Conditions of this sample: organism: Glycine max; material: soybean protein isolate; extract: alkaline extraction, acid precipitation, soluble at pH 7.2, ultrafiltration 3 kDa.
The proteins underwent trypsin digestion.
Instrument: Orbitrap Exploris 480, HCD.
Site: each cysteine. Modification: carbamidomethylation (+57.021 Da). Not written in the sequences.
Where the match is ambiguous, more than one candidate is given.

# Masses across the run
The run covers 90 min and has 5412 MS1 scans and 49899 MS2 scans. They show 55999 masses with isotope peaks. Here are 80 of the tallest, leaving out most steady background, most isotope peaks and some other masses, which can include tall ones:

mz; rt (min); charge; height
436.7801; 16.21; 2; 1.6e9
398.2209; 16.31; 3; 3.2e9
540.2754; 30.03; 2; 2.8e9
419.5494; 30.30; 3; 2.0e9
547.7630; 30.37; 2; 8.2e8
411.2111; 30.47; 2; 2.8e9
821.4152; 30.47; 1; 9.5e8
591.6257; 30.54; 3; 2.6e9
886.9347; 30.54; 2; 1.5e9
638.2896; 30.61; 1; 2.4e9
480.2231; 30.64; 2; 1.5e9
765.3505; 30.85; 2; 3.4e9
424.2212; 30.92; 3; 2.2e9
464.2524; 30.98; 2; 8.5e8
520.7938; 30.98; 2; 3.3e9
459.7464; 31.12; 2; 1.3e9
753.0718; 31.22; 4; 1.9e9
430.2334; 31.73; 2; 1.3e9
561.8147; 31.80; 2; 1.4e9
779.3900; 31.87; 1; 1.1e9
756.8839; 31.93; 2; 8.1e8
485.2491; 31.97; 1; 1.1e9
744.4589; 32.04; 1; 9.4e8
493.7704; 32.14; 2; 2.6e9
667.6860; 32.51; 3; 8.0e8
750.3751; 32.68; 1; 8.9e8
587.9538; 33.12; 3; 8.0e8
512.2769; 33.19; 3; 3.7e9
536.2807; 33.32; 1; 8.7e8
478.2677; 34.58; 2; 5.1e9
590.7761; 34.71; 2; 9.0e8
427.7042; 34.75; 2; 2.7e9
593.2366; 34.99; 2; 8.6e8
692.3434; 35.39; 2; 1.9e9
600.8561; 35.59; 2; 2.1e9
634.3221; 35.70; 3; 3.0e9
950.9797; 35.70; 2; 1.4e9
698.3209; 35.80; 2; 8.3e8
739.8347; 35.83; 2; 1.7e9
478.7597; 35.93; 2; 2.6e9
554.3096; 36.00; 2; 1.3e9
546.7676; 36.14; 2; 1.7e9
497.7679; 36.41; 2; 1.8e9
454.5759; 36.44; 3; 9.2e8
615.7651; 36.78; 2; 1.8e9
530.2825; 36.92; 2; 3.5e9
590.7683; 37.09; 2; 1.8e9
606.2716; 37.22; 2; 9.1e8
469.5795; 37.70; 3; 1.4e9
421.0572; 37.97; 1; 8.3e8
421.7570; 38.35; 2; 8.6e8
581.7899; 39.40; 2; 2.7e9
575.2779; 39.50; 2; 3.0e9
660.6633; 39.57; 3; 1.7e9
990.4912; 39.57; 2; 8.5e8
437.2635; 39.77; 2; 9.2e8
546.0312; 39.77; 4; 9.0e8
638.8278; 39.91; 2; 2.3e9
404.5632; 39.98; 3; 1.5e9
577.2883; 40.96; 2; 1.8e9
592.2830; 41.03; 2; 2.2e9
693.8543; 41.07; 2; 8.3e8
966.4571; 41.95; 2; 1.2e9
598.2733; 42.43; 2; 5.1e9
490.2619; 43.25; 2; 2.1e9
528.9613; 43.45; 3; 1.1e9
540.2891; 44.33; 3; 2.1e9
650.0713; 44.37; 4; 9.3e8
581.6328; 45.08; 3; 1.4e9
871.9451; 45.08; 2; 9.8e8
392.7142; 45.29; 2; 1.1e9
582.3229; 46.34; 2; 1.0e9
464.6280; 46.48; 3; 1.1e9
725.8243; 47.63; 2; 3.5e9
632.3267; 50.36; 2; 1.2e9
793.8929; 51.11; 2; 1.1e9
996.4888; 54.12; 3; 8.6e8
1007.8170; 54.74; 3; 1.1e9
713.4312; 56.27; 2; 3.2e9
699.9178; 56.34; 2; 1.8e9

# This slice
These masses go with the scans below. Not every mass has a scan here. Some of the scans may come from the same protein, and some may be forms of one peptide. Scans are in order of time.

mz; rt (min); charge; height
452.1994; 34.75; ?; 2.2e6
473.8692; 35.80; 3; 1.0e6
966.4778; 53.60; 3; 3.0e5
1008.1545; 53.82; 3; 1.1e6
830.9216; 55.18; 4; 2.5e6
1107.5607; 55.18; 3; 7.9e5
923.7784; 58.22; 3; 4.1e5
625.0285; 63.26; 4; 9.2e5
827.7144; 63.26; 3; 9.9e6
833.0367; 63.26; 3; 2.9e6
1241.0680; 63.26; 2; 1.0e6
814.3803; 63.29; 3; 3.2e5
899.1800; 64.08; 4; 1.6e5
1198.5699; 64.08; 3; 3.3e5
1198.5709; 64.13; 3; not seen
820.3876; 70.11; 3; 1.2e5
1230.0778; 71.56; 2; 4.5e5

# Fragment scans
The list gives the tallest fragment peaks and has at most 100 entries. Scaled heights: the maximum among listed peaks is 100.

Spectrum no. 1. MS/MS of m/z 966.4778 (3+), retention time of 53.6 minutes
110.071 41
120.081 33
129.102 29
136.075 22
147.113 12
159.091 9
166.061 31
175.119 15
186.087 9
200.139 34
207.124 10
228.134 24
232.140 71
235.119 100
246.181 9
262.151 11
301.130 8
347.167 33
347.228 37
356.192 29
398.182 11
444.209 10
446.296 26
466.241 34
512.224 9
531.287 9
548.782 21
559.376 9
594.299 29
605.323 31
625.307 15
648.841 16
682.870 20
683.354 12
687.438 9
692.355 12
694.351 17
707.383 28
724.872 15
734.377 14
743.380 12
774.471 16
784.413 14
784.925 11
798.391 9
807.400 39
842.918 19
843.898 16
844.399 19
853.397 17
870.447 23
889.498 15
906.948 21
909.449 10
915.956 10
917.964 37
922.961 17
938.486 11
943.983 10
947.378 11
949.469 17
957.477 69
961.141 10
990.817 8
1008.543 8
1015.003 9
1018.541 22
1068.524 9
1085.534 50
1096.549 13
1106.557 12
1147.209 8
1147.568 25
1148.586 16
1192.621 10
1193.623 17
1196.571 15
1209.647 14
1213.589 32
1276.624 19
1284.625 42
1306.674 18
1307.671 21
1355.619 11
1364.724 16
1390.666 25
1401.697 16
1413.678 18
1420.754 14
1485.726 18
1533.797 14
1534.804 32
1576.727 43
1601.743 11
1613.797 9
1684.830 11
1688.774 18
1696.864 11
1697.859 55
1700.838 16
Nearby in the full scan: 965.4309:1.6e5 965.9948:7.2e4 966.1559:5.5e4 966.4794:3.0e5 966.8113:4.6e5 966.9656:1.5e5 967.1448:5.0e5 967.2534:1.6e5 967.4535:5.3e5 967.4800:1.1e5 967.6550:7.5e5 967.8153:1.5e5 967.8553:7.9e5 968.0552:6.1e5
Peak annotations:
175.119,y1 +R
262.151,y2 +S
466.241,y4 +GF
594.299,y5 +Q
707.383,y6 +L
870.447,y7 +Y
957.477,y8 +S
1085.534,y9 +Q
1213.589,y10 +Q
1284.625,y11 +A
1413.678,y12 +E
1601.743,y14 +ST
1688.774,y15 +S
1096.549,b9
548.782,b9++
1209.647,b10 +L
605.323,b10++
648.841,b11++ +S
692.355,b12++ +S
1613.797,b14 +TE
807.400,b14++
1684.830,b15 +A
842.918,b15++
906.948,b16++ +Q
1196.571,y10-NH3
784.413,b7-H2O
1192.621,b10-NH3
683.354,b12-H2O++
798.391,b14-H2O++
120.081,imm F
136.075,imm Y
Proposed peptide: KPGRFESFFLSSTEAQQSYLQGFSR
How sure: secure, 99%
From: Beta-conglycinin alpha subunit 1 (CG-3, P0DO16)

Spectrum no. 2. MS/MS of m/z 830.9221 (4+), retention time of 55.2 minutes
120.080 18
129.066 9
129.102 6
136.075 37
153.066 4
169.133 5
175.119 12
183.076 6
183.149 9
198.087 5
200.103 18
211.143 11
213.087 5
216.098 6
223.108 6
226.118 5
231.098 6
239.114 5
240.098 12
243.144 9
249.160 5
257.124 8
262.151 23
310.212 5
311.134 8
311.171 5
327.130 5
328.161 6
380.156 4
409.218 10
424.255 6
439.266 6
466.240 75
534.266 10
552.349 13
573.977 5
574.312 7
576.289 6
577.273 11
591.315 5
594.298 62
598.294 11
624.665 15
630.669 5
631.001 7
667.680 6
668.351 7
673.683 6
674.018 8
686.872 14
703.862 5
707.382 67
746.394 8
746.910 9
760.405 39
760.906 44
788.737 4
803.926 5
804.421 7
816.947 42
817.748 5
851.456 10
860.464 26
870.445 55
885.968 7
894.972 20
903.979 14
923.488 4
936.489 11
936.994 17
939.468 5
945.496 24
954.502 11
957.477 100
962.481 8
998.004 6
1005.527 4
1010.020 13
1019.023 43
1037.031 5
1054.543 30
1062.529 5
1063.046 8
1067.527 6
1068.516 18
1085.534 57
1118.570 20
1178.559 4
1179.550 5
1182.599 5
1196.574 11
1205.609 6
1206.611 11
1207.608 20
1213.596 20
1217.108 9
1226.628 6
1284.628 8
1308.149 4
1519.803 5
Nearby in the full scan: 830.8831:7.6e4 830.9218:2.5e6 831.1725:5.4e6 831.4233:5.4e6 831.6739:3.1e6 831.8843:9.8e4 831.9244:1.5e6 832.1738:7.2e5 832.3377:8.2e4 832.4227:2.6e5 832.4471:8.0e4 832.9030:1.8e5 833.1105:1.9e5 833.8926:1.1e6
Relative to scan 1, this peptide measures about 423.25 Da heavier. The peaks in common include scan 1's y4, y5, y6, y7, y8, y9, y10 and y11. Moved by the same mass, divided by the ion's charge: that scan's b9 to 1519.803 (b13 here), b9++ to 760.405 (b13++ here), b10++ to 816.947 (b14++ here), b11++ to 860.464 (b15++ here), b12++ to 903.979 (b16++ here).
Peak annotations:
175.119,y1 +R
262.151,y2 +S
409.218,y3 +F
466.240,y4 +G
594.298,y5 +Q
707.382,y6 +L
870.445,y7 +Y
957.477,y8 +S
1085.534,y9 +Q
1213.596,y10 +Q
1284.628,y11 +A
211.143,b2 +IP
310.212,b3 +V
424.255,b4 +N
552.349,b5 +K
686.872,b12++
1519.803,b13 +F
760.405,b13++
816.947,b14++ +L
860.464,b15++ +S
573.977,b15+++
903.979,b16++ +S
954.502,b17++ +T
1019.023,b18++ +E
1054.543,b19++ +A
1118.570,b20++ +Q
1182.599,b21++ +Q
788.737,b21+++
817.748,b22+++ +S
576.289,y5-H2O
577.273,y5-NH3
939.468,y8-H2O
1067.527,y9-H2O
1068.516,y9-NH3
534.266,y9-H2O++
1196.574,y10-NH3
598.294,y10-H2O++
851.456,b15-H2O++
894.972,b16-H2O++
945.496,b17-H2O++
1010.020,b18-H2O++
1217.108,b22-H2O++
183.149,a2
198.087,internal QS-H2O
200.103,internal AQ
213.087,internal TE-H2O
216.098,internal QS
231.098,internal TE
243.144,internal NK
257.124,internal QQ
311.171,internal PVN
328.161,internal AQQ
439.266,internal PVNK
120.080,imm F
136.075,imm Y
574.312,b15+++ M+1
760.906,b13++ M+1
Proposed peptide: IPVNKPGRFESFFLSSTEAQQSYLQGFSR
How sure: secure, 99%
From: Beta-conglycinin alpha subunit 1 (CG-3, P0DO16)

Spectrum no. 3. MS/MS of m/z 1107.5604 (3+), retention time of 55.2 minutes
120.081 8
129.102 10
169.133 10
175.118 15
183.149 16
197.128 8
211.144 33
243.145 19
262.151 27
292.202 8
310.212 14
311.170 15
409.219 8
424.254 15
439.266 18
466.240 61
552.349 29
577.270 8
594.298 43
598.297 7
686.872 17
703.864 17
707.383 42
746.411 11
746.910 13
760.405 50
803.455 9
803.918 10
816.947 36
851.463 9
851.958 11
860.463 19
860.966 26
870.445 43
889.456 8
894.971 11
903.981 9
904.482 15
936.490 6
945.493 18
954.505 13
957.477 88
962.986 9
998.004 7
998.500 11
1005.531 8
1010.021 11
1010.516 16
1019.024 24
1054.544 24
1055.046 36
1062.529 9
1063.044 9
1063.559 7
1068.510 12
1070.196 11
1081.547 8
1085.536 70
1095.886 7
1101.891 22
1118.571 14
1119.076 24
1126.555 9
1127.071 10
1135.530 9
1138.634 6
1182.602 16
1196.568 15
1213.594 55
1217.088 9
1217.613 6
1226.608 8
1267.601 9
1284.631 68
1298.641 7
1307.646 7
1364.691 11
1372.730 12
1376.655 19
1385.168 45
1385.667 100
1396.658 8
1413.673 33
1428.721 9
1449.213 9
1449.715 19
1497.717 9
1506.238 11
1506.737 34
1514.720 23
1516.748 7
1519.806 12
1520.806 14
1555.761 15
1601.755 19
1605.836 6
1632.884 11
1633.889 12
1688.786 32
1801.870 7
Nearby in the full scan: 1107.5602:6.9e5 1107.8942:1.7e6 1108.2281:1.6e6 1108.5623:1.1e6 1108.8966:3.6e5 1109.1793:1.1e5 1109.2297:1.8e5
Same neutral mass as scan 2, in a different charge state and at about the same time. Shared peaks include scan 2's y4, y5, y6, y7, y8, y9, y10 and y11.
Peak annotations:
175.118,y1 +R
262.151,y2 +S
409.219,y3 +F
466.240,y4 +G
594.298,y5 +Q
707.383,y6 +L
870.445,y7 +Y
957.477,y8 +S
1085.536,y9 +Q
1213.594,y10 +Q
1284.631,y11 +A
1413.673,y12 +E
1514.720,y13 +T
1601.755,y14 +S
1688.786,y15 +S
1801.870,y16 +L
1385.168,y24++
1449.213,y25++ +K
1506.238,y26++ +N
1555.761,y27++ +V
211.144,b2 +IP
310.212,b3 +V
424.254,b4 +N
552.349,b5 +K
1138.634,b10
1372.730,b12 +SF
686.872,b12++
1519.806,b13 +F
760.405,b13++
1632.884,b14 +L
816.947,b14++
860.463,b15++ +S
903.981,b16++ +S
954.505,b17++ +T
1019.024,b18++ +E
1054.544,b19++ +A
1118.571,b20++ +Q
1182.602,b21++ +Q
1307.646,b23++ +SY
577.270,y5-NH3
1068.510,y9-NH3
1196.568,y10-NH3
598.297,y10-H2O++
1267.601,y11-NH3
1396.658,y12-NH3
1376.655,y24-NH3++
292.202,b3-H2O
851.463,b15-H2O++
894.971,b16-H2O++
945.493,b17-H2O++
1010.021,b18-H2O++
1010.516,b18-NH3++
1217.613,b22-NH3++
1298.641,b23-H2O++
183.149,a2
1101.891,precursor-NH3+++
169.133,internal PV-CO
197.128,internal PV
243.145,internal NK
311.170,internal PVN
439.266,internal PVNK
120.081,imm F
851.958,b15-H2O++ M+1
860.966,b15++ M+1
904.482,b16++ M+1
1055.046,b19++ M+1
1119.076,b20++ M+1
1385.667,y24++ M+1
1449.715,y25++ M+1
1506.737,y26++ M+1
1520.806,b13 M+1
1633.889,b14 M+1
Proposed peptide: IPVNKPGRFESFFLSSTEAQQSYLQGFSR
How sure: secure, 99%
From: Beta-conglycinin alpha subunit 1 (CG-3, P0DO16)

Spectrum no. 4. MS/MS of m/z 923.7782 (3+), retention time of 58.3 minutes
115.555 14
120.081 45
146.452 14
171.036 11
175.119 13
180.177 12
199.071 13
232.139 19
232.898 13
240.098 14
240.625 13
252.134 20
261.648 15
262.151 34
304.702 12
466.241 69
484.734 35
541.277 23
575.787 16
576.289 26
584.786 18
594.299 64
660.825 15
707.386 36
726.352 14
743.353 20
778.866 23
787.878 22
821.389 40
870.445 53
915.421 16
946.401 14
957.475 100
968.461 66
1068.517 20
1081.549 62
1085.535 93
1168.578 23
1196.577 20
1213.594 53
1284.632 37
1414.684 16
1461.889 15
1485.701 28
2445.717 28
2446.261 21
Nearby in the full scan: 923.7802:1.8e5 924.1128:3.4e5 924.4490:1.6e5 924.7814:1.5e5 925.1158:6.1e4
Relative to scan 1, this peptide measures about 128.10 Da lighter. Shared peaks include scan 1's y4, y5, y6, y7, y8, y9, y10 and y11. Shifted by that mass, divided by the ion's charge: that scan's b9 to 968.461 (b8 here), b9++ to 484.734 (b8++ here), b10 to 1081.549 (b9 here), b10++ to 541.277 (b9++ here), b11++ to 584.786 (b10++ here).
Peak annotations:
175.119,y1 +R
262.151,y2 +S
466.241,y4 +GF
594.299,y5 +Q
707.386,y6 +L
870.445,y7 +Y
957.475,y8 +S
1085.535,y9 +Q
1213.594,y10 +Q
1284.632,y11 +A
821.389,b7
968.461,b8 +F
484.734,b8++
1081.549,b9 +L
541.277,b9++
1168.578,b10 +S
584.786,b10++
1485.701,b13 +STE
743.353,b13++
778.866,b14++ +A
576.289,y5-H2O
1068.517,y9-NH3
1196.577,y10-NH3
575.787,b10-H2O++
120.081,imm F
Proposed peptide: PGRFESFFLSSTEAQQSYLQGFSR
How sure: secure, 99%
From: Beta-conglycinin alpha subunit 1 (CG-3, P0DO16)

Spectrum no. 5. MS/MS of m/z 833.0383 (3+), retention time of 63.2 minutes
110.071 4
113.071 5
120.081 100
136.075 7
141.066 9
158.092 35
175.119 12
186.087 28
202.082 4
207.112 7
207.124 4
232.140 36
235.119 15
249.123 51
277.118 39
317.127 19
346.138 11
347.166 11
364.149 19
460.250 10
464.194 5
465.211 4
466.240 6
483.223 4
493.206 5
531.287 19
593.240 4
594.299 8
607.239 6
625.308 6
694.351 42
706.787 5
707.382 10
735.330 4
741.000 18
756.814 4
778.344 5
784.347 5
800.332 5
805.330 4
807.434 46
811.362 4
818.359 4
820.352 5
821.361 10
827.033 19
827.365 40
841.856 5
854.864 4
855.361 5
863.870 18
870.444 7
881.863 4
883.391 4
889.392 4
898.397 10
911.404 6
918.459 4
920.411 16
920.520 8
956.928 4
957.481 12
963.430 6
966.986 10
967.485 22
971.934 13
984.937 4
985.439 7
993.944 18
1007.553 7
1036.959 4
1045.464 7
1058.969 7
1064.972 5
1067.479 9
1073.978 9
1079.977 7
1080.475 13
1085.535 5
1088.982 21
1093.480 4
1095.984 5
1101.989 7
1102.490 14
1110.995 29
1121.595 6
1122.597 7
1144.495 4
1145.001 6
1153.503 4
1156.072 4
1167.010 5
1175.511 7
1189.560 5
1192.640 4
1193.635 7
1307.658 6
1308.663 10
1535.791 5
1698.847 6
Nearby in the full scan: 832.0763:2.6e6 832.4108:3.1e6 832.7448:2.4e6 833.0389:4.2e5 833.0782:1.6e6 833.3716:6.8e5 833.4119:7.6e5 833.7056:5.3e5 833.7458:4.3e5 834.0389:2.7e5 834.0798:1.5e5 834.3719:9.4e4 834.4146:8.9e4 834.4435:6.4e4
Against scan 4, this peptide measures about 272.22 Da lighter. Shared peaks include scan 4's y1, y4, y5, y6, y7, y8 and y9.
Peak annotations:
175.119,y1 +R
466.240,y4 +GFS
594.299,y5 +Q
707.382,y6 +L
870.444,y7 +Y
957.481,y8 +S
1085.535,y9 +Q
820.352,y14++
863.870,y15++ +S
920.411,y16++ +L
993.944,y17++ +F
1067.479,y18++ +F
1110.995,y19++ +S
741.000,y19+++
1175.511,y20++ +E
277.118,b2 +FE
364.149,b3 +S
158.092,y1-NH3
811.362,y14-H2O++
854.864,y15-H2O++
855.361,y15-NH3++
911.404,y16-H2O++
984.937,y17-H2O++
985.439,y17-NH3++
1058.969,y18-NH3++
1101.989,y19-H2O++
1102.490,y19-NH3++
1167.010,y20-NH3++
346.138,b3-H2O
493.206,b4-H2O
249.123,a2
827.033,precursor-H2O+++
827.365,precursor-NH3+++
186.087,internal QG
120.081,imm F
136.075,imm Y
Proposed peptide: FESFFLSSTEAQQSYLQGFSR + a potassium ion in place of a proton (+37.956 Da) (site open)
How sure: probable, 90%
From: Beta-conglycinin alpha subunit 1 (CG-3, P0DO16)

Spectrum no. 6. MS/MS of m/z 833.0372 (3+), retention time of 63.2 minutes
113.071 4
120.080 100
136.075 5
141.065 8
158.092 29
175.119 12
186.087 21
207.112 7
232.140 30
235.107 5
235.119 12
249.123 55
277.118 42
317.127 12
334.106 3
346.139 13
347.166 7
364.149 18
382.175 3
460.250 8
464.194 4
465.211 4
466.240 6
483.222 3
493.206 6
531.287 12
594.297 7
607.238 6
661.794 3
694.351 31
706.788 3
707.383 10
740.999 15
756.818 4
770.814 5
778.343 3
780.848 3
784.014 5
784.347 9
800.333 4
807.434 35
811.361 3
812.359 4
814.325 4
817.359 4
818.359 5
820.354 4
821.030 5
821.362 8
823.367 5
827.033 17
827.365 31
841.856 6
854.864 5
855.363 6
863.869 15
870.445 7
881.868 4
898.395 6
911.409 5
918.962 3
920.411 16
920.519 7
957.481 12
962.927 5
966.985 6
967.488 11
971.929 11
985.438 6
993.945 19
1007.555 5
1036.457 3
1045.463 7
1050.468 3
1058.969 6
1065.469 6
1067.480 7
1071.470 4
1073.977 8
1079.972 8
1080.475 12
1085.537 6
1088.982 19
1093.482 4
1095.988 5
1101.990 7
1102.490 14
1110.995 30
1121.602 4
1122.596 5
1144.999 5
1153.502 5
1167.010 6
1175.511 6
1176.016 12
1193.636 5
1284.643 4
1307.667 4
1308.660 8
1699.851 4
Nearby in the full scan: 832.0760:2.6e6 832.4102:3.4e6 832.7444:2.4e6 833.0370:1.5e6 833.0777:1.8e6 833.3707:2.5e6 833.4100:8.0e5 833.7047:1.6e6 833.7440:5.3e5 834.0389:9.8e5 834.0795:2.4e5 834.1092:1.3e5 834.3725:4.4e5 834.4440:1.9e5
Same precursor as scan 5 and at about the same time. A modification may sit on another residue here, which would move the fragments between the two sites. The peaks in common include scan 5's y14++, y15++, y16++, y17++, y18++, y19++, y19+++ and y20++.
Peak annotations:
175.119,y1 +R
466.240,y4 +GFS
594.297,y5 +Q
707.383,y6 +L
870.445,y7 +Y
957.481,y8 +S
1085.537,y9 +Q
820.354,y14++
863.869,y15++ +S
920.411,y16++ +L
993.945,y17++ +F
1067.480,y18++ +F
1110.995,y19++ +S
740.999,y19+++
1175.511,y20++ +E
784.014,y20+++
277.118,b2 +FE
364.149,b3 +S
158.092,y1-NH3
854.864,y15-H2O++
855.363,y15-NH3++
911.409,y16-H2O++
985.438,y17-NH3++
1058.969,y18-NH3++
1101.990,y19-H2O++
1102.490,y19-NH3++
1167.010,y20-NH3++
346.139,b3-H2O
493.206,b4-H2O
249.123,a2
827.033,precursor-H2O+++
827.365,precursor-NH3+++
186.087,internal QG
207.112,internal SF-CO
235.107,internal SF
382.175,internal SFF
120.080,imm F
136.075,imm Y
784.347,y20+++ M+1
1176.016,y20++ M+1
Proposed peptide: FESFFLSSTEAQQSYLQGFSR with a calcium ion in place of two protons (+37.947 Da) (unlocalised)
How sure: probable, 90%
From: Beta-conglycinin alpha subunit 1 (CG-3, P0DO16)

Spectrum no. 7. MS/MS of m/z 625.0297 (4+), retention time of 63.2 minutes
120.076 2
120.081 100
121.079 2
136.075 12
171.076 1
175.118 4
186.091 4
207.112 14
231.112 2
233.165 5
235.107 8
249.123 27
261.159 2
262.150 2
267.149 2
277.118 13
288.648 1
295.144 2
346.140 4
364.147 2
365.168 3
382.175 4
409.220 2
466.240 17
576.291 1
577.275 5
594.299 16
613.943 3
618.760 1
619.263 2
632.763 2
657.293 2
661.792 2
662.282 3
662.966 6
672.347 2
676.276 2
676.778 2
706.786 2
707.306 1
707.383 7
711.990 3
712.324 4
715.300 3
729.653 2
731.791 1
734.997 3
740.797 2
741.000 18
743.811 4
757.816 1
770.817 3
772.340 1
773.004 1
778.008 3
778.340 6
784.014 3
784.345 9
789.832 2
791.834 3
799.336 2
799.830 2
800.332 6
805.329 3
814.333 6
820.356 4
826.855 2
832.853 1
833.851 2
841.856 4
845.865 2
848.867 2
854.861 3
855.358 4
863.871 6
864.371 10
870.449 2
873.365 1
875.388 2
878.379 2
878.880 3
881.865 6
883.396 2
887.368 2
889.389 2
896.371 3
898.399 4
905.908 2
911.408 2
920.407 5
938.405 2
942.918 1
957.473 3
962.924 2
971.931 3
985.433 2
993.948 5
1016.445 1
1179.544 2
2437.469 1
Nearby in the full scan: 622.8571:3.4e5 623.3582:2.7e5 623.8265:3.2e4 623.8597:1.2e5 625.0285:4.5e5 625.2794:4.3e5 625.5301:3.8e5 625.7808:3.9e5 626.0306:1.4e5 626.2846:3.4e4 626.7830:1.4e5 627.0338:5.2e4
The same neutral mass as scan 6, at another charge and at about the same time. The peaks in common include scan 6's y5, y6, y7, y8, y14++, y15++, y16++ and y17++.
Peak annotations:
175.118,y1 +R
262.150,y2 +S
409.220,y3 +F
466.240,y4 +G
594.299,y5 +Q
707.383,y6 +L
870.449,y7 +Y
957.473,y8 +S
820.356,y14++
863.871,y15++ +S
920.407,y16++ +L
993.948,y17++ +F
277.118,b2 +FE
364.147,b3 +S
576.291,y5-H2O
577.275,y5-NH3
288.648,y5-H2O++
854.861,y15-H2O++
855.358,y15-NH3++
911.408,y16-H2O++
985.433,y17-NH3++
346.140,b3-H2O
249.123,a2
207.112,internal SF-CO
233.165,internal FL-CO
235.107,internal SF
261.159,internal FL
267.149,internal FF-CO
295.144,internal FF
382.175,internal SFF
120.081,imm F
136.075,imm Y
864.371,y15++ M+1
Proposed peptide: FESFFLSSTEAQQSYLQGFSR with a calcium ion in place of two protons (+37.947 Da) (unlocalised)
How sure: probable, 90%
From: Beta-conglycinin alpha subunit 1 (CG-3, P0DO16)

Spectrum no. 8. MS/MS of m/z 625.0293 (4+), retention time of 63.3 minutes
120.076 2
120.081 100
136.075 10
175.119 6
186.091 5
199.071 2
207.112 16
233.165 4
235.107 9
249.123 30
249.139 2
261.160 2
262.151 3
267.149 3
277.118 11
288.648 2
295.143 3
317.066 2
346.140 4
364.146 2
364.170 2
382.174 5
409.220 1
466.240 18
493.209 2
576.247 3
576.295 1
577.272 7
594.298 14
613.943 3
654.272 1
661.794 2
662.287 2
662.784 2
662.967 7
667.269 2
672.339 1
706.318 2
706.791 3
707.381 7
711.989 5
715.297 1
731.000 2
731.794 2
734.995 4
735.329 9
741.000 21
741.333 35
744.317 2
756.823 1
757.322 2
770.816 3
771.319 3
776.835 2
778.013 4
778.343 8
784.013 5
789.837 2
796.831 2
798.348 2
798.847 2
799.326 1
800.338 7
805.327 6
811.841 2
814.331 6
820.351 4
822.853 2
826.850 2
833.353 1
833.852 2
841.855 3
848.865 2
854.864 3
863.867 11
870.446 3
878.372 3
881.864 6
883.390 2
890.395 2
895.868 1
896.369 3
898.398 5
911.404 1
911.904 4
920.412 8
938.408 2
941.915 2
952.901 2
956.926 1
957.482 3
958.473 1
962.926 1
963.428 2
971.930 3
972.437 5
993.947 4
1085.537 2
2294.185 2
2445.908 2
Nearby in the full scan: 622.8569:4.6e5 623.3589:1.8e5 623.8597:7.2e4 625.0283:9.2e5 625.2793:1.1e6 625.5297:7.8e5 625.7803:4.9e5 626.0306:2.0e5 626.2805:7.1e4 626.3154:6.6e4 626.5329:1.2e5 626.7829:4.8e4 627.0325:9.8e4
Same precursor as scan 7 and at about the same time. The peaks in common include scan 7's y5, y6, y7, y8, y14++, y15++, y16++ and y17++.
Peak annotations:
175.119,y1 +R
262.151,y2 +S
409.220,y3 +F
466.240,y4 +G
594.298,y5 +Q
707.381,y6 +L
870.446,y7 +Y
957.482,y8 +S
1085.537,y9 +Q
776.835,y13++
820.351,y14++ +S
863.867,y15++ +S
920.412,y16++ +L
993.947,y17++ +F
277.118,b2 +FE
364.146,b3 +S
576.295,y5-H2O
577.272,y5-NH3
288.648,y5-H2O++
811.841,y14-NH3++
854.864,y15-H2O++
911.404,y16-H2O++
911.904,y16-NH3++
346.140,b3-H2O
493.209,b4-H2O
249.123,a2
207.112,internal SF-CO
233.165,internal FL-CO
235.107,internal SF
261.160,internal FL
267.149,internal FF-CO
295.143,internal FF
382.174,internal SFF
120.081,imm F
136.075,imm Y
Proposed peptide: FESFFLSSTEAQQSYLQGFSR with a calcium ion in place of two protons (+37.947 Da); the site is not settled
How sure: probable, 90%
From: Beta-conglycinin alpha subunit 1 (CG-3, P0DO16)

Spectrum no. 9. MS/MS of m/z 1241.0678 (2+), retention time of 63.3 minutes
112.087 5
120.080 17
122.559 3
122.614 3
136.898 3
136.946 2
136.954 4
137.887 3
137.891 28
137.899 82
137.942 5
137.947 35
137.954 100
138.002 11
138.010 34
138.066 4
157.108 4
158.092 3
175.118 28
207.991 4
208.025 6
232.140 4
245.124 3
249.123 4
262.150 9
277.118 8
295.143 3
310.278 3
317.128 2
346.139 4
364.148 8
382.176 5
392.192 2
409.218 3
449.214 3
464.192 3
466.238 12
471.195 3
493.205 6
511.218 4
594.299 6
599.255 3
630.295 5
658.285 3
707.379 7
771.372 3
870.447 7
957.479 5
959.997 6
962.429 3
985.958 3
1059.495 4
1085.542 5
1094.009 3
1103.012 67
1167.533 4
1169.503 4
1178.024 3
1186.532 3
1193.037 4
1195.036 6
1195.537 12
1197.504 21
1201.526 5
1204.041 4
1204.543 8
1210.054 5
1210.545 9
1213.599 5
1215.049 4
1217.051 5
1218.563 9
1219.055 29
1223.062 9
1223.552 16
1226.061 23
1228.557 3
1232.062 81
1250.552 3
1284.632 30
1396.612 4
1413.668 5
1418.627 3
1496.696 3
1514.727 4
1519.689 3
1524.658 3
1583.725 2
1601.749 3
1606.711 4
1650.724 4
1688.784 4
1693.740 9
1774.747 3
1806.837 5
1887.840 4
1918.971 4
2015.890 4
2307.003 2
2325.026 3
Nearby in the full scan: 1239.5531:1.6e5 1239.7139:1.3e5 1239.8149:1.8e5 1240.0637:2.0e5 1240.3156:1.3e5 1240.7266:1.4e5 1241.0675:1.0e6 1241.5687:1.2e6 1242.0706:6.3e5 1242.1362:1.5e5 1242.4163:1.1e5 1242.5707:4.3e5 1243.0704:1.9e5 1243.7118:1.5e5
Peak annotations: none made
Proposed peptide: none found

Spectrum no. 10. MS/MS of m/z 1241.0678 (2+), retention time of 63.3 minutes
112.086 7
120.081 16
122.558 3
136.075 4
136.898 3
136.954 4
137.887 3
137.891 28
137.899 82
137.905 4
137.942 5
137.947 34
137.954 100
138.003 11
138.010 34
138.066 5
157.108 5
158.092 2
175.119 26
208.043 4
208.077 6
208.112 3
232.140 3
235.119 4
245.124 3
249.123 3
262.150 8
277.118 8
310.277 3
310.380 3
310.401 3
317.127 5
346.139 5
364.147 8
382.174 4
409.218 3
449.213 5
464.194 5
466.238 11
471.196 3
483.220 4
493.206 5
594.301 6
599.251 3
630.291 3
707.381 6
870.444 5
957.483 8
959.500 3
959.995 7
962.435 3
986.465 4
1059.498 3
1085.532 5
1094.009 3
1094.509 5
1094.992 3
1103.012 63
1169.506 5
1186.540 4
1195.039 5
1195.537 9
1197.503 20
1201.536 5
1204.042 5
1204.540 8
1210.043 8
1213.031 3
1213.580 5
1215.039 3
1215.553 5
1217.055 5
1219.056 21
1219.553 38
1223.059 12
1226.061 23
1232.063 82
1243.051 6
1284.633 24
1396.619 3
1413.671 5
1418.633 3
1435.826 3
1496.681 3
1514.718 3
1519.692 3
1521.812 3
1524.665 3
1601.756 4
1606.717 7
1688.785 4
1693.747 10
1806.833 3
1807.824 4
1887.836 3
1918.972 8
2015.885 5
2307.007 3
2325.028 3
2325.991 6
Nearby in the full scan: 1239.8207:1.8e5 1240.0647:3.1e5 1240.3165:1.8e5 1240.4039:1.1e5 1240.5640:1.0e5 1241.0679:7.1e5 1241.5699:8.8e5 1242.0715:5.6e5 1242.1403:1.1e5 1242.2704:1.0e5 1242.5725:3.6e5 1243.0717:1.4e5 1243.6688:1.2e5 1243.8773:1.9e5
Peak annotations: none made
Proposed peptide: none found

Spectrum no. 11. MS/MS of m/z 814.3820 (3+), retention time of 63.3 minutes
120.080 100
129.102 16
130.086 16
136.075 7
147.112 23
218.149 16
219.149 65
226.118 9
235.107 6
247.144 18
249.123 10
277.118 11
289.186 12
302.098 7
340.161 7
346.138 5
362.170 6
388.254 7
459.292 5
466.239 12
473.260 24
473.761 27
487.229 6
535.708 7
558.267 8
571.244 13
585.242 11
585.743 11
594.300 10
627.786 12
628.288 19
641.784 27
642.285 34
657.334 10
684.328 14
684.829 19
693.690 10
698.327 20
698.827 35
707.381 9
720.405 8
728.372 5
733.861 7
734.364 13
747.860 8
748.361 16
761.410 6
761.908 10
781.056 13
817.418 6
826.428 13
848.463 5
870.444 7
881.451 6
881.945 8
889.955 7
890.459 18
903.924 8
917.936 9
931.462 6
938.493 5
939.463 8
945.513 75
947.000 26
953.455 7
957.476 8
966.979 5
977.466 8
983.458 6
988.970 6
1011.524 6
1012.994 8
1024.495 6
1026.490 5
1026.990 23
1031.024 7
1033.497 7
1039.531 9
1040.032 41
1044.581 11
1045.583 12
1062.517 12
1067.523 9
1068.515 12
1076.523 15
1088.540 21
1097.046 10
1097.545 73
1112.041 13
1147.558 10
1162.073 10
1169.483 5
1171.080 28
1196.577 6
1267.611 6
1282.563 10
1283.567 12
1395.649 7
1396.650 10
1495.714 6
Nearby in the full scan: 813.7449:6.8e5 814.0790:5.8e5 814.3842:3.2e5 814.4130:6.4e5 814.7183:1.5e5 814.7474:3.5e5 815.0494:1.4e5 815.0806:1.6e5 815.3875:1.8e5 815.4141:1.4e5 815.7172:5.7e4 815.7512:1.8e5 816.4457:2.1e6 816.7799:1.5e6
Peak annotations:
466.239,y4
594.300,y5 +Q
707.381,y6 +L
870.444,y7 +Y
957.476,y8 +S
277.118,b2 +FE
939.463,y8-H2O
1067.523,y9-H2O
1068.515,y9-NH3
1196.577,y10-NH3
1267.611,y11-NH3
1395.649,y12-H2O
1396.650,y12-NH3
698.327,y12-H2O++
698.827,y12-NH3++
346.138,b3-H2O
249.123,a2
120.080,imm F
136.075,imm Y
Proposed peptide: FESFFLS[Dehydrated]STEAQQSYLQGFSR
How sure: outside chance, 10%
Other contenders: FESFFLSS[Dehydrated]TEAQQSYLQGFSR (outside chance, 10%); FESFFLSST[Dehydrated]EAQQSYLQGFSR (outside chance, 10%); FES[Dehydrated]FFLSSTEAQQSYLQGFSR (outside chance, 5%)
Positional isomers that this scan does not fully resolve.
From: Beta-conglycinin alpha subunit 1 (CG-3, P0DO16), if the peptide is right

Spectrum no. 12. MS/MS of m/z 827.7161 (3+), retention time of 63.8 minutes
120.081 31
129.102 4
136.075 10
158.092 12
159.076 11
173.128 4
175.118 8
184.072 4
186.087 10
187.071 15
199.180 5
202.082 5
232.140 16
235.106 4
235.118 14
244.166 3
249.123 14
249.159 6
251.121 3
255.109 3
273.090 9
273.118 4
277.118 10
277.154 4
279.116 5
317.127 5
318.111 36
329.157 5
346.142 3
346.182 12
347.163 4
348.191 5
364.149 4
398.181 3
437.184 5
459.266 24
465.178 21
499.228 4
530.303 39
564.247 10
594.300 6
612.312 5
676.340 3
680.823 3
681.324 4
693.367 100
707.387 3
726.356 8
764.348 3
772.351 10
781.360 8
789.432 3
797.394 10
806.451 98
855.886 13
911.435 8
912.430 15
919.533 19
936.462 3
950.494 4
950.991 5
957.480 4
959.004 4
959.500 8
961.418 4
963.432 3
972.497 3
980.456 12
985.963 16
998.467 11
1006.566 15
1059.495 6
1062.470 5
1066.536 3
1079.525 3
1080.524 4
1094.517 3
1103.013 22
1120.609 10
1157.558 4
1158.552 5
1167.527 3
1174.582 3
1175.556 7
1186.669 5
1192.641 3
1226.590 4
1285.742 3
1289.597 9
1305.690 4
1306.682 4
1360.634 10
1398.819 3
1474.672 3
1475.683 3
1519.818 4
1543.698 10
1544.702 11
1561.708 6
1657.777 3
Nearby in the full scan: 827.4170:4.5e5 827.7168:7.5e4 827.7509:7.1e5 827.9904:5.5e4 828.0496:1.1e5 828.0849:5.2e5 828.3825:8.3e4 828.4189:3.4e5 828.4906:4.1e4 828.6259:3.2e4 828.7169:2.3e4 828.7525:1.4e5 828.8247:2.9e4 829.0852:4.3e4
Compared with scan 8, this peptide measures about 15.96 Da lighter. Recurring here: that scan's b2, b3, y1, y5, y6 and y8. Shifted by that mass, divided by the ion's charge: scan 8's y15++ to 855.886, y16++ to 912.430, y17++ to 985.963.
Peak annotations:
175.118,y1 +R
594.300,y5
707.387,y6 +L
957.480,y8 +SY
855.886,y15++
912.430,y16++ +L
985.963,y17++ +F
1059.495,y18++ +F
1103.013,y19++ +S
1167.527,y20++ +E
277.118,b2 +FE
364.149,b3 +S
158.092,y1-NH3
346.142,b3-H2O
249.123,a2
120.081,imm F
136.075,imm Y
Proposed peptide: FESFFLSSTEAQQSYLQGFSR, carrying a sodium ion in place of a proton (+21.982 Da) at an undetermined site
How sure: probable, 90%
From: Beta-conglycinin alpha subunit 1 (CG-3, P0DO16)

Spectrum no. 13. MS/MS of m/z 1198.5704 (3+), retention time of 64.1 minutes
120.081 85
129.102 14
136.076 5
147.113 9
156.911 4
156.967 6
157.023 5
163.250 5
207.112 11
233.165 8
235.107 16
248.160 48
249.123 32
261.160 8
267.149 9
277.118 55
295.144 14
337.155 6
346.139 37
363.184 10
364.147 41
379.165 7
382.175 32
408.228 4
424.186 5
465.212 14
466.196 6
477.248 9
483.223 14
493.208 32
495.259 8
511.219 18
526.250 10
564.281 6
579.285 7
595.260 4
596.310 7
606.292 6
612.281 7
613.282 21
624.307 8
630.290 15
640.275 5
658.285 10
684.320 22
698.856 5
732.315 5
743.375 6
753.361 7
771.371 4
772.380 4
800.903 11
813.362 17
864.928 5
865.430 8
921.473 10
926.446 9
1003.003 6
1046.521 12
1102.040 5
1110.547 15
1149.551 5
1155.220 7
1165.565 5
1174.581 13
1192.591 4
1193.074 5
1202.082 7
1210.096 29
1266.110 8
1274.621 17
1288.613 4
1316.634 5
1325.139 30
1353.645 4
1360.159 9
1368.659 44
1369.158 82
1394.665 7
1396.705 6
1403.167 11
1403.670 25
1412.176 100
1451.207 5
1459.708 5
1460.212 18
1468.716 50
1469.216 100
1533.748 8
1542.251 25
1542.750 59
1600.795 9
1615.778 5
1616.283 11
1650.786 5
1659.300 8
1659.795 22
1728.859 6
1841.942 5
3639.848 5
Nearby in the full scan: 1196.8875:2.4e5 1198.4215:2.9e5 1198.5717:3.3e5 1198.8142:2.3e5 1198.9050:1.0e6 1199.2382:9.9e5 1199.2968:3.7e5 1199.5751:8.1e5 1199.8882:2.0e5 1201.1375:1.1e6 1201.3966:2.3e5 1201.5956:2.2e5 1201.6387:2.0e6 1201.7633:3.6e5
Against scan 5, this peptide measures about 1096.60 Da heavier. The peaks in common include that scan's b2 and b3. Shifted by that mass, divided by the ion's charge: that scan's y14++ to 1368.659 (y24++ here), y15++ to 1412.176 (y25++ here), y16++ to 1468.716 (y26++ here), y17++ to 1542.251 (y27++ here), y18++ to 1615.778 (y28++ here).
Peak annotations:
147.113,y1 +K
248.160,y2 +T
363.184,y3 +D
526.250,y4 +Y
613.282,y5 +S
684.320,y6 +A
813.362,y7 +E
926.446,y8 +L
1396.705,y12
698.856,y12++
1600.795,y14 +GF
800.903,y14++
1728.859,y15 +Q
864.928,y15++
1841.942,y16 +L
921.473,y16++
1003.003,y17++ +Y
1046.521,y18++ +S
1110.547,y19++ +Q
1174.581,y20++ +Q
1210.096,y21++ +A
1274.621,y22++ +E
1325.139,y23++ +T
1368.659,y24++ +S
1412.176,y25++ +S
1468.716,y26++ +L
1542.251,y27++ +F
1615.778,y28++ +F
1659.300,y29++ +S
1149.551,y30+++ +E
277.118,b2 +FE
364.147,b3 +S
511.219,b4 +F
658.285,b5 +F
771.371,b6 +L
129.102,y1-H2O
1102.040,y19-NH3++
1165.565,y20-H2O++
1266.110,y22-NH3++
1316.634,y23-NH3++
1403.167,y25-H2O++
1403.670,y25-NH3++
1459.708,y26-H2O++
1460.212,y26-NH3++
1533.748,y27-NH3++
1650.786,y29-NH3++
346.139,b3-H2O
493.208,b4-H2O
640.275,b5-H2O
753.361,b6-H2O
249.123,a2
483.223,a4
630.290,a5
743.375,a6
207.112,internal SF-CO
233.165,internal FL-CO
235.107,internal SF
261.160,internal FL
267.149,internal FF-CO
295.144,internal FF
382.175,internal SFF
408.228,internal FFL
495.259,internal SFFL
120.081,imm F
136.076,imm Y
865.430,y15++ M+1
1369.158,y24++ M+1
1469.216,y26++ M+1
1542.750,y27++ M+1
1616.283,y28++ M+1
1659.795,y29++ M+1
Proposed peptide: FESFFLSSTEAQQSYLQGFSRNILEASYDTK
How sure: secure, 99%
From: Beta-conglycinin alpha subunit 1 (CG-3, P0DO16)

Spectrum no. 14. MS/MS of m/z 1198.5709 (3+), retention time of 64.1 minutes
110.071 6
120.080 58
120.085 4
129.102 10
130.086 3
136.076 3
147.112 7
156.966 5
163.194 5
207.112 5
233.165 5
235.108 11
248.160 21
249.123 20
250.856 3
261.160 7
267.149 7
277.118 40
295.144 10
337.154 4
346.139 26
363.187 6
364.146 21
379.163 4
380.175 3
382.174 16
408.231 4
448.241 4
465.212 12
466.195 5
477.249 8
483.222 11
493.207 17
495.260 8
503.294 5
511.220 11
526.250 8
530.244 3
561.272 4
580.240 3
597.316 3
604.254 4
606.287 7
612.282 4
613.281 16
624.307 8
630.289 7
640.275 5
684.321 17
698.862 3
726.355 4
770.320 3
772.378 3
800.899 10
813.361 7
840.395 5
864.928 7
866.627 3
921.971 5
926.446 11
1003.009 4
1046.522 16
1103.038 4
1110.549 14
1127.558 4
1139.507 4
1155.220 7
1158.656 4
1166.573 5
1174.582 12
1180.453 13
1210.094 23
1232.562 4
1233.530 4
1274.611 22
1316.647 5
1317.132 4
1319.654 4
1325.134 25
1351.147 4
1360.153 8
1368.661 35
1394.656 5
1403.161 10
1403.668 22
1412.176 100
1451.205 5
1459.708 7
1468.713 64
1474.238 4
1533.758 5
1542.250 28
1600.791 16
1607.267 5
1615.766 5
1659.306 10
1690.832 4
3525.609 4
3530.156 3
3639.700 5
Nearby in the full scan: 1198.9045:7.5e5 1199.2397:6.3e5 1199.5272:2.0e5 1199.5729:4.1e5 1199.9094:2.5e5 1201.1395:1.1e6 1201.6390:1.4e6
The same precursor as scan 13 and at about the same time. Shared peaks include that scan's y22++, y23++, y24++, y25++, y26++, y27++, y28++ and y29++.
Peak annotations:
147.112,y1 +K
248.160,y2 +T
363.187,y3 +D
526.250,y4 +Y
613.281,y5 +S
684.321,y6 +A
813.361,y7 +E
926.446,y8 +L
698.862,y12++
1600.791,y14 +GF
800.899,y14++
864.928,y15++ +Q
1003.009,y17++ +YL
1046.522,y18++ +S
1110.549,y19++ +Q
1174.582,y20++ +Q
1210.094,y21++ +A
1274.611,y22++ +E
1325.134,y23++ +T
1368.661,y24++ +S
1412.176,y25++ +S
1468.713,y26++ +L
1542.250,y27++ +F
1615.766,y28++ +F
1659.306,y29++ +S
277.118,b2 +FE
364.146,b3 +S
511.220,b4 +F
129.102,y1-H2O
130.086,y1-NH3
1360.153,y24-NH3++
1403.161,y25-H2O++
1403.668,y25-NH3++
1459.708,y26-H2O++
346.139,b3-H2O
493.207,b4-H2O
640.275,b5-H2O
840.395,b7-H2O
1607.267,b28-H2O++
249.123,a2
483.222,a4
207.112,internal SF-CO
233.165,internal FL-CO
235.108,internal SF
261.160,internal FL
267.149,internal FF-CO
295.144,internal FF
379.163,internal QSY
382.174,internal SFF
408.231,internal FFL
495.260,internal SFFL
120.080,imm F
136.076,imm Y
Proposed peptide: FESFFLSSTEAQQSYLQGFSRNILEASYDTK
How sure: secure, 99%
From: Beta-conglycinin alpha subunit 1 (CG-3, P0DO16)

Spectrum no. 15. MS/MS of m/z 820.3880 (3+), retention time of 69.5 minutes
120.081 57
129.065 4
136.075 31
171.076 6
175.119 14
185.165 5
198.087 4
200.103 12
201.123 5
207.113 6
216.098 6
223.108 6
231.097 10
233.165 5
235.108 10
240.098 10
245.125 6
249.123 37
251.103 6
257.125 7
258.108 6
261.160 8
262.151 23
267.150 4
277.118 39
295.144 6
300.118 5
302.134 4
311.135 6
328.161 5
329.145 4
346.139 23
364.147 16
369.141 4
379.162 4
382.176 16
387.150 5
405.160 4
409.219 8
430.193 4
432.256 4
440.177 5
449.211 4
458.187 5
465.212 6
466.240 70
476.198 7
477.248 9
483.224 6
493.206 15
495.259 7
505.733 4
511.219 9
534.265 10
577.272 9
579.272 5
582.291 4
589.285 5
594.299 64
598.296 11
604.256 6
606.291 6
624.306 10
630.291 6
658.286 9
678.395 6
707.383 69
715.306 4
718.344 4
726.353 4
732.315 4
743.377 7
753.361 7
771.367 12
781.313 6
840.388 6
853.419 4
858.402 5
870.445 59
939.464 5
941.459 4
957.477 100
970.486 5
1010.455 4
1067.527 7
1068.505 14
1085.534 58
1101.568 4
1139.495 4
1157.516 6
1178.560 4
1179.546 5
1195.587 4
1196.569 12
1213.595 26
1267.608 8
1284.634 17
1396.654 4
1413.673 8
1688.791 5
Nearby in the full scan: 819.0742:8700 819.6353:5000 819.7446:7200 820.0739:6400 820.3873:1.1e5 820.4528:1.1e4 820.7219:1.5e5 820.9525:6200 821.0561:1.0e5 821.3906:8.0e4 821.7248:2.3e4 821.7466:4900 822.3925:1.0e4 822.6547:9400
Against scan 12, this peptide measures about 21.98 Da lighter. The peaks in common include scan 12's b2, b3, y1, y5, y6 and y8.
Peak annotations:
175.119,y1 +R
262.151,y2 +S
409.219,y3 +F
466.240,y4 +G
594.299,y5 +Q
707.383,y6 +L
870.445,y7 +Y
957.477,y8 +S
1085.534,y9 +Q
1213.595,y10 +Q
1284.634,y11 +A
1413.673,y12 +E
1688.791,y15 +SST
277.118,b2 +FE
364.147,b3 +S
511.219,b4 +F
658.286,b5 +F
771.367,b6 +L
858.402,b7 +S
245.125,y2-NH3
449.211,y4-NH3
577.272,y5-NH3
853.419,y7-NH3
939.464,y8-H2O
1067.527,y9-H2O
1068.505,y9-NH3
534.265,y9-H2O++
1195.587,y10-H2O
1196.569,y10-NH3
598.296,y10-H2O++
1267.608,y11-NH3
1396.654,y12-NH3
346.139,b3-H2O
493.206,b4-H2O
753.361,b6-H2O
840.388,b7-H2O
1157.516,b10-H2O
249.123,a2
483.224,a4
630.291,a5
743.377,a6
198.087,internal QS-H2O
200.103,internal AQ
201.123,internal LS
207.113,internal SF-CO
216.098,internal QS
223.108,internal SY-CO
231.097,internal TE
233.165,internal FL-CO
235.108,internal SF
251.103,internal SY
257.125,internal QQ
261.160,internal FL
267.150,internal FF-CO
295.144,internal FF
302.134,internal TEA
311.135,internal EAQ-H2O
328.161,internal AQQ
329.145,internal EAQ
379.162,internal QSY
382.176,internal SFF
405.160,internal SSTE
430.193,internal TEAQ
495.259,internal SFFL
120.081,imm F
136.075,imm Y
Proposed peptide: FESFFLSSTEAQQSYLQGFSR
How sure: secure, 99%
From: Beta-conglycinin alpha subunit 1 (CG-3, P0DO16)

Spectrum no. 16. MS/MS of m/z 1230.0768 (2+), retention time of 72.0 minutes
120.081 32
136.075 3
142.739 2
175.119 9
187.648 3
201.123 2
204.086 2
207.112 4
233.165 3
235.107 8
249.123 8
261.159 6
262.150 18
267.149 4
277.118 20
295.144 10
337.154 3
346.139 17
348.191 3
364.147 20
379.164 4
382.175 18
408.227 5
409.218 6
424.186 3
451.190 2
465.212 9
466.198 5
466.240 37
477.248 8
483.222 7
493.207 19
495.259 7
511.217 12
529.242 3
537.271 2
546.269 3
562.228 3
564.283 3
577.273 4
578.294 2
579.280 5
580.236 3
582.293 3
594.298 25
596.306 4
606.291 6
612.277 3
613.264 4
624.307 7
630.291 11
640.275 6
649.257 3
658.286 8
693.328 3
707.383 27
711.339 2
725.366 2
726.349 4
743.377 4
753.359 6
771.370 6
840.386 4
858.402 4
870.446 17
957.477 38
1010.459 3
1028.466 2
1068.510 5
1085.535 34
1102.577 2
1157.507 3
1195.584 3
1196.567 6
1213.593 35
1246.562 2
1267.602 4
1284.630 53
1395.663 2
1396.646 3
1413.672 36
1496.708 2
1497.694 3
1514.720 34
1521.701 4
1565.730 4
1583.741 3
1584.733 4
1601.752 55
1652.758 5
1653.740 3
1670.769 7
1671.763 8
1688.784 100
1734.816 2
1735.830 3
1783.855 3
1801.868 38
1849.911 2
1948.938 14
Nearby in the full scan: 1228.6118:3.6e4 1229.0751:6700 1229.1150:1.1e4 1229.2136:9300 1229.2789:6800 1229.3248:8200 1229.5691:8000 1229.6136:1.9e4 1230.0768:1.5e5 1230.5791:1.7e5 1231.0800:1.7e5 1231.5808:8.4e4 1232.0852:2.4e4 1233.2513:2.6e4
Same neutral mass as scan 15, at another charge, but 2 min later. Recurring here: scan 15's y6, y7, y8, y9, y10, y11, y12 and y15.
Peak annotations:
175.119,y1 +R
262.150,y2 +S
409.218,y3 +F
466.240,y4 +G
594.298,y5 +Q
707.383,y6 +L
870.446,y7 +Y
957.477,y8 +S
1085.535,y9 +Q
1213.593,y10 +Q
1284.630,y11 +A
1413.672,y12 +E
1514.720,y13 +T
1601.752,y14 +S
1688.784,y15 +S
1801.868,y16 +L
1948.938,y17 +F
277.118,b2 +FE
364.147,b3 +S
511.217,b4 +F
658.286,b5 +F
771.370,b6 +L
858.402,b7 +S
1246.562,b11
577.273,y5-NH3
1068.510,y9-NH3
1195.584,y10-H2O
1196.567,y10-NH3
1267.602,y11-NH3
1395.663,y12-H2O
1396.646,y12-NH3
1496.708,y13-H2O
1497.694,y13-NH3
1583.741,y14-H2O
1584.733,y14-NH3
1670.769,y15-H2O
1671.763,y15-NH3
1783.855,y16-H2O
346.139,b3-H2O
493.207,b4-H2O
640.275,b5-H2O
753.359,b6-H2O
840.386,b7-H2O
1028.466,b9-H2O
1157.507,b10-H2O
249.123,a2
483.222,a4
630.291,a5
743.377,a6
201.123,internal LS
207.112,internal SF-CO
233.165,internal FL-CO
235.107,internal SF
261.159,internal FL
267.149,internal FF-CO
295.144,internal FF
348.191,internal FLS
382.175,internal SFF
408.227,internal FFL
495.259,internal SFFL
120.081,imm F
136.075,imm Y
Proposed peptide: FESFFLSSTEAQQSYLQGFSR
How sure: secure, 99%
From: Beta-conglycinin alpha subunit 1 (CG-3, P0DO16)

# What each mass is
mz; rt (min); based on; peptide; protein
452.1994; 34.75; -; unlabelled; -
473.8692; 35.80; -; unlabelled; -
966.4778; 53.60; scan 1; KPGRFESFFLSSTEAQQSYLQGFSR; CG-3
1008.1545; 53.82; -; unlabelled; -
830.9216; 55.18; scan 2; IPVNKPGRFESFFLSSTEAQQSYLQGFSR; CG-3
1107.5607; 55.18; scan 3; IPVNKPGRFESFFLSSTEAQQSYLQGFSR; CG-3
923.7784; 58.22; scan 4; PGRFESFFLSSTEAQQSYLQGFSR; CG-3
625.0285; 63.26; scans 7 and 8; FESFFLSSTEAQQSYLQGFSR with a calcium ion in place of two protons (+37.947 Da) (unlocalised); CG-3
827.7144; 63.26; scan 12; FESFFLSSTEAQQSYLQGFSR, carrying a sodium ion in place of a proton (+21.982 Da) at an undetermined site; CG-3
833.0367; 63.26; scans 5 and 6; FESFFLSSTEAQQSYLQGFSR, carrying a calcium ion in place of two protons (+37.947 Da) at an undetermined site; CG-3
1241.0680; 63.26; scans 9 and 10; unlabelled; -
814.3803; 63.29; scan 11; FESFFLS[Dehydrated]STEAQQSYLQGFSR (only a guess); CG-3, if the peptide is right
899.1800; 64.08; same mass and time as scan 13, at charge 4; FESFFLSSTEAQQSYLQGFSRNILEASYDTK; CG-3
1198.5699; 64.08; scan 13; FESFFLSSTEAQQSYLQGFSRNILEASYDTK; CG-3
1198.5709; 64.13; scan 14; FESFFLSSTEAQQSYLQGFSRNILEASYDTK; CG-3
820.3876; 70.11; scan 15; FESFFLSSTEAQQSYLQGFSR; CG-3
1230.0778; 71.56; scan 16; FESFFLSSTEAQQSYLQGFSR; CG-3

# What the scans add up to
- Scans 1, 2, 3, 4, 5, 6, 7, 8, 12, 13, 14, 15 and 16: 5 peptides of Beta-conglycinin alpha subunit 1 (CG-3, P0DO16). These scans cover residues 311-349 of its 605 residues. Scan 11 may belong here too.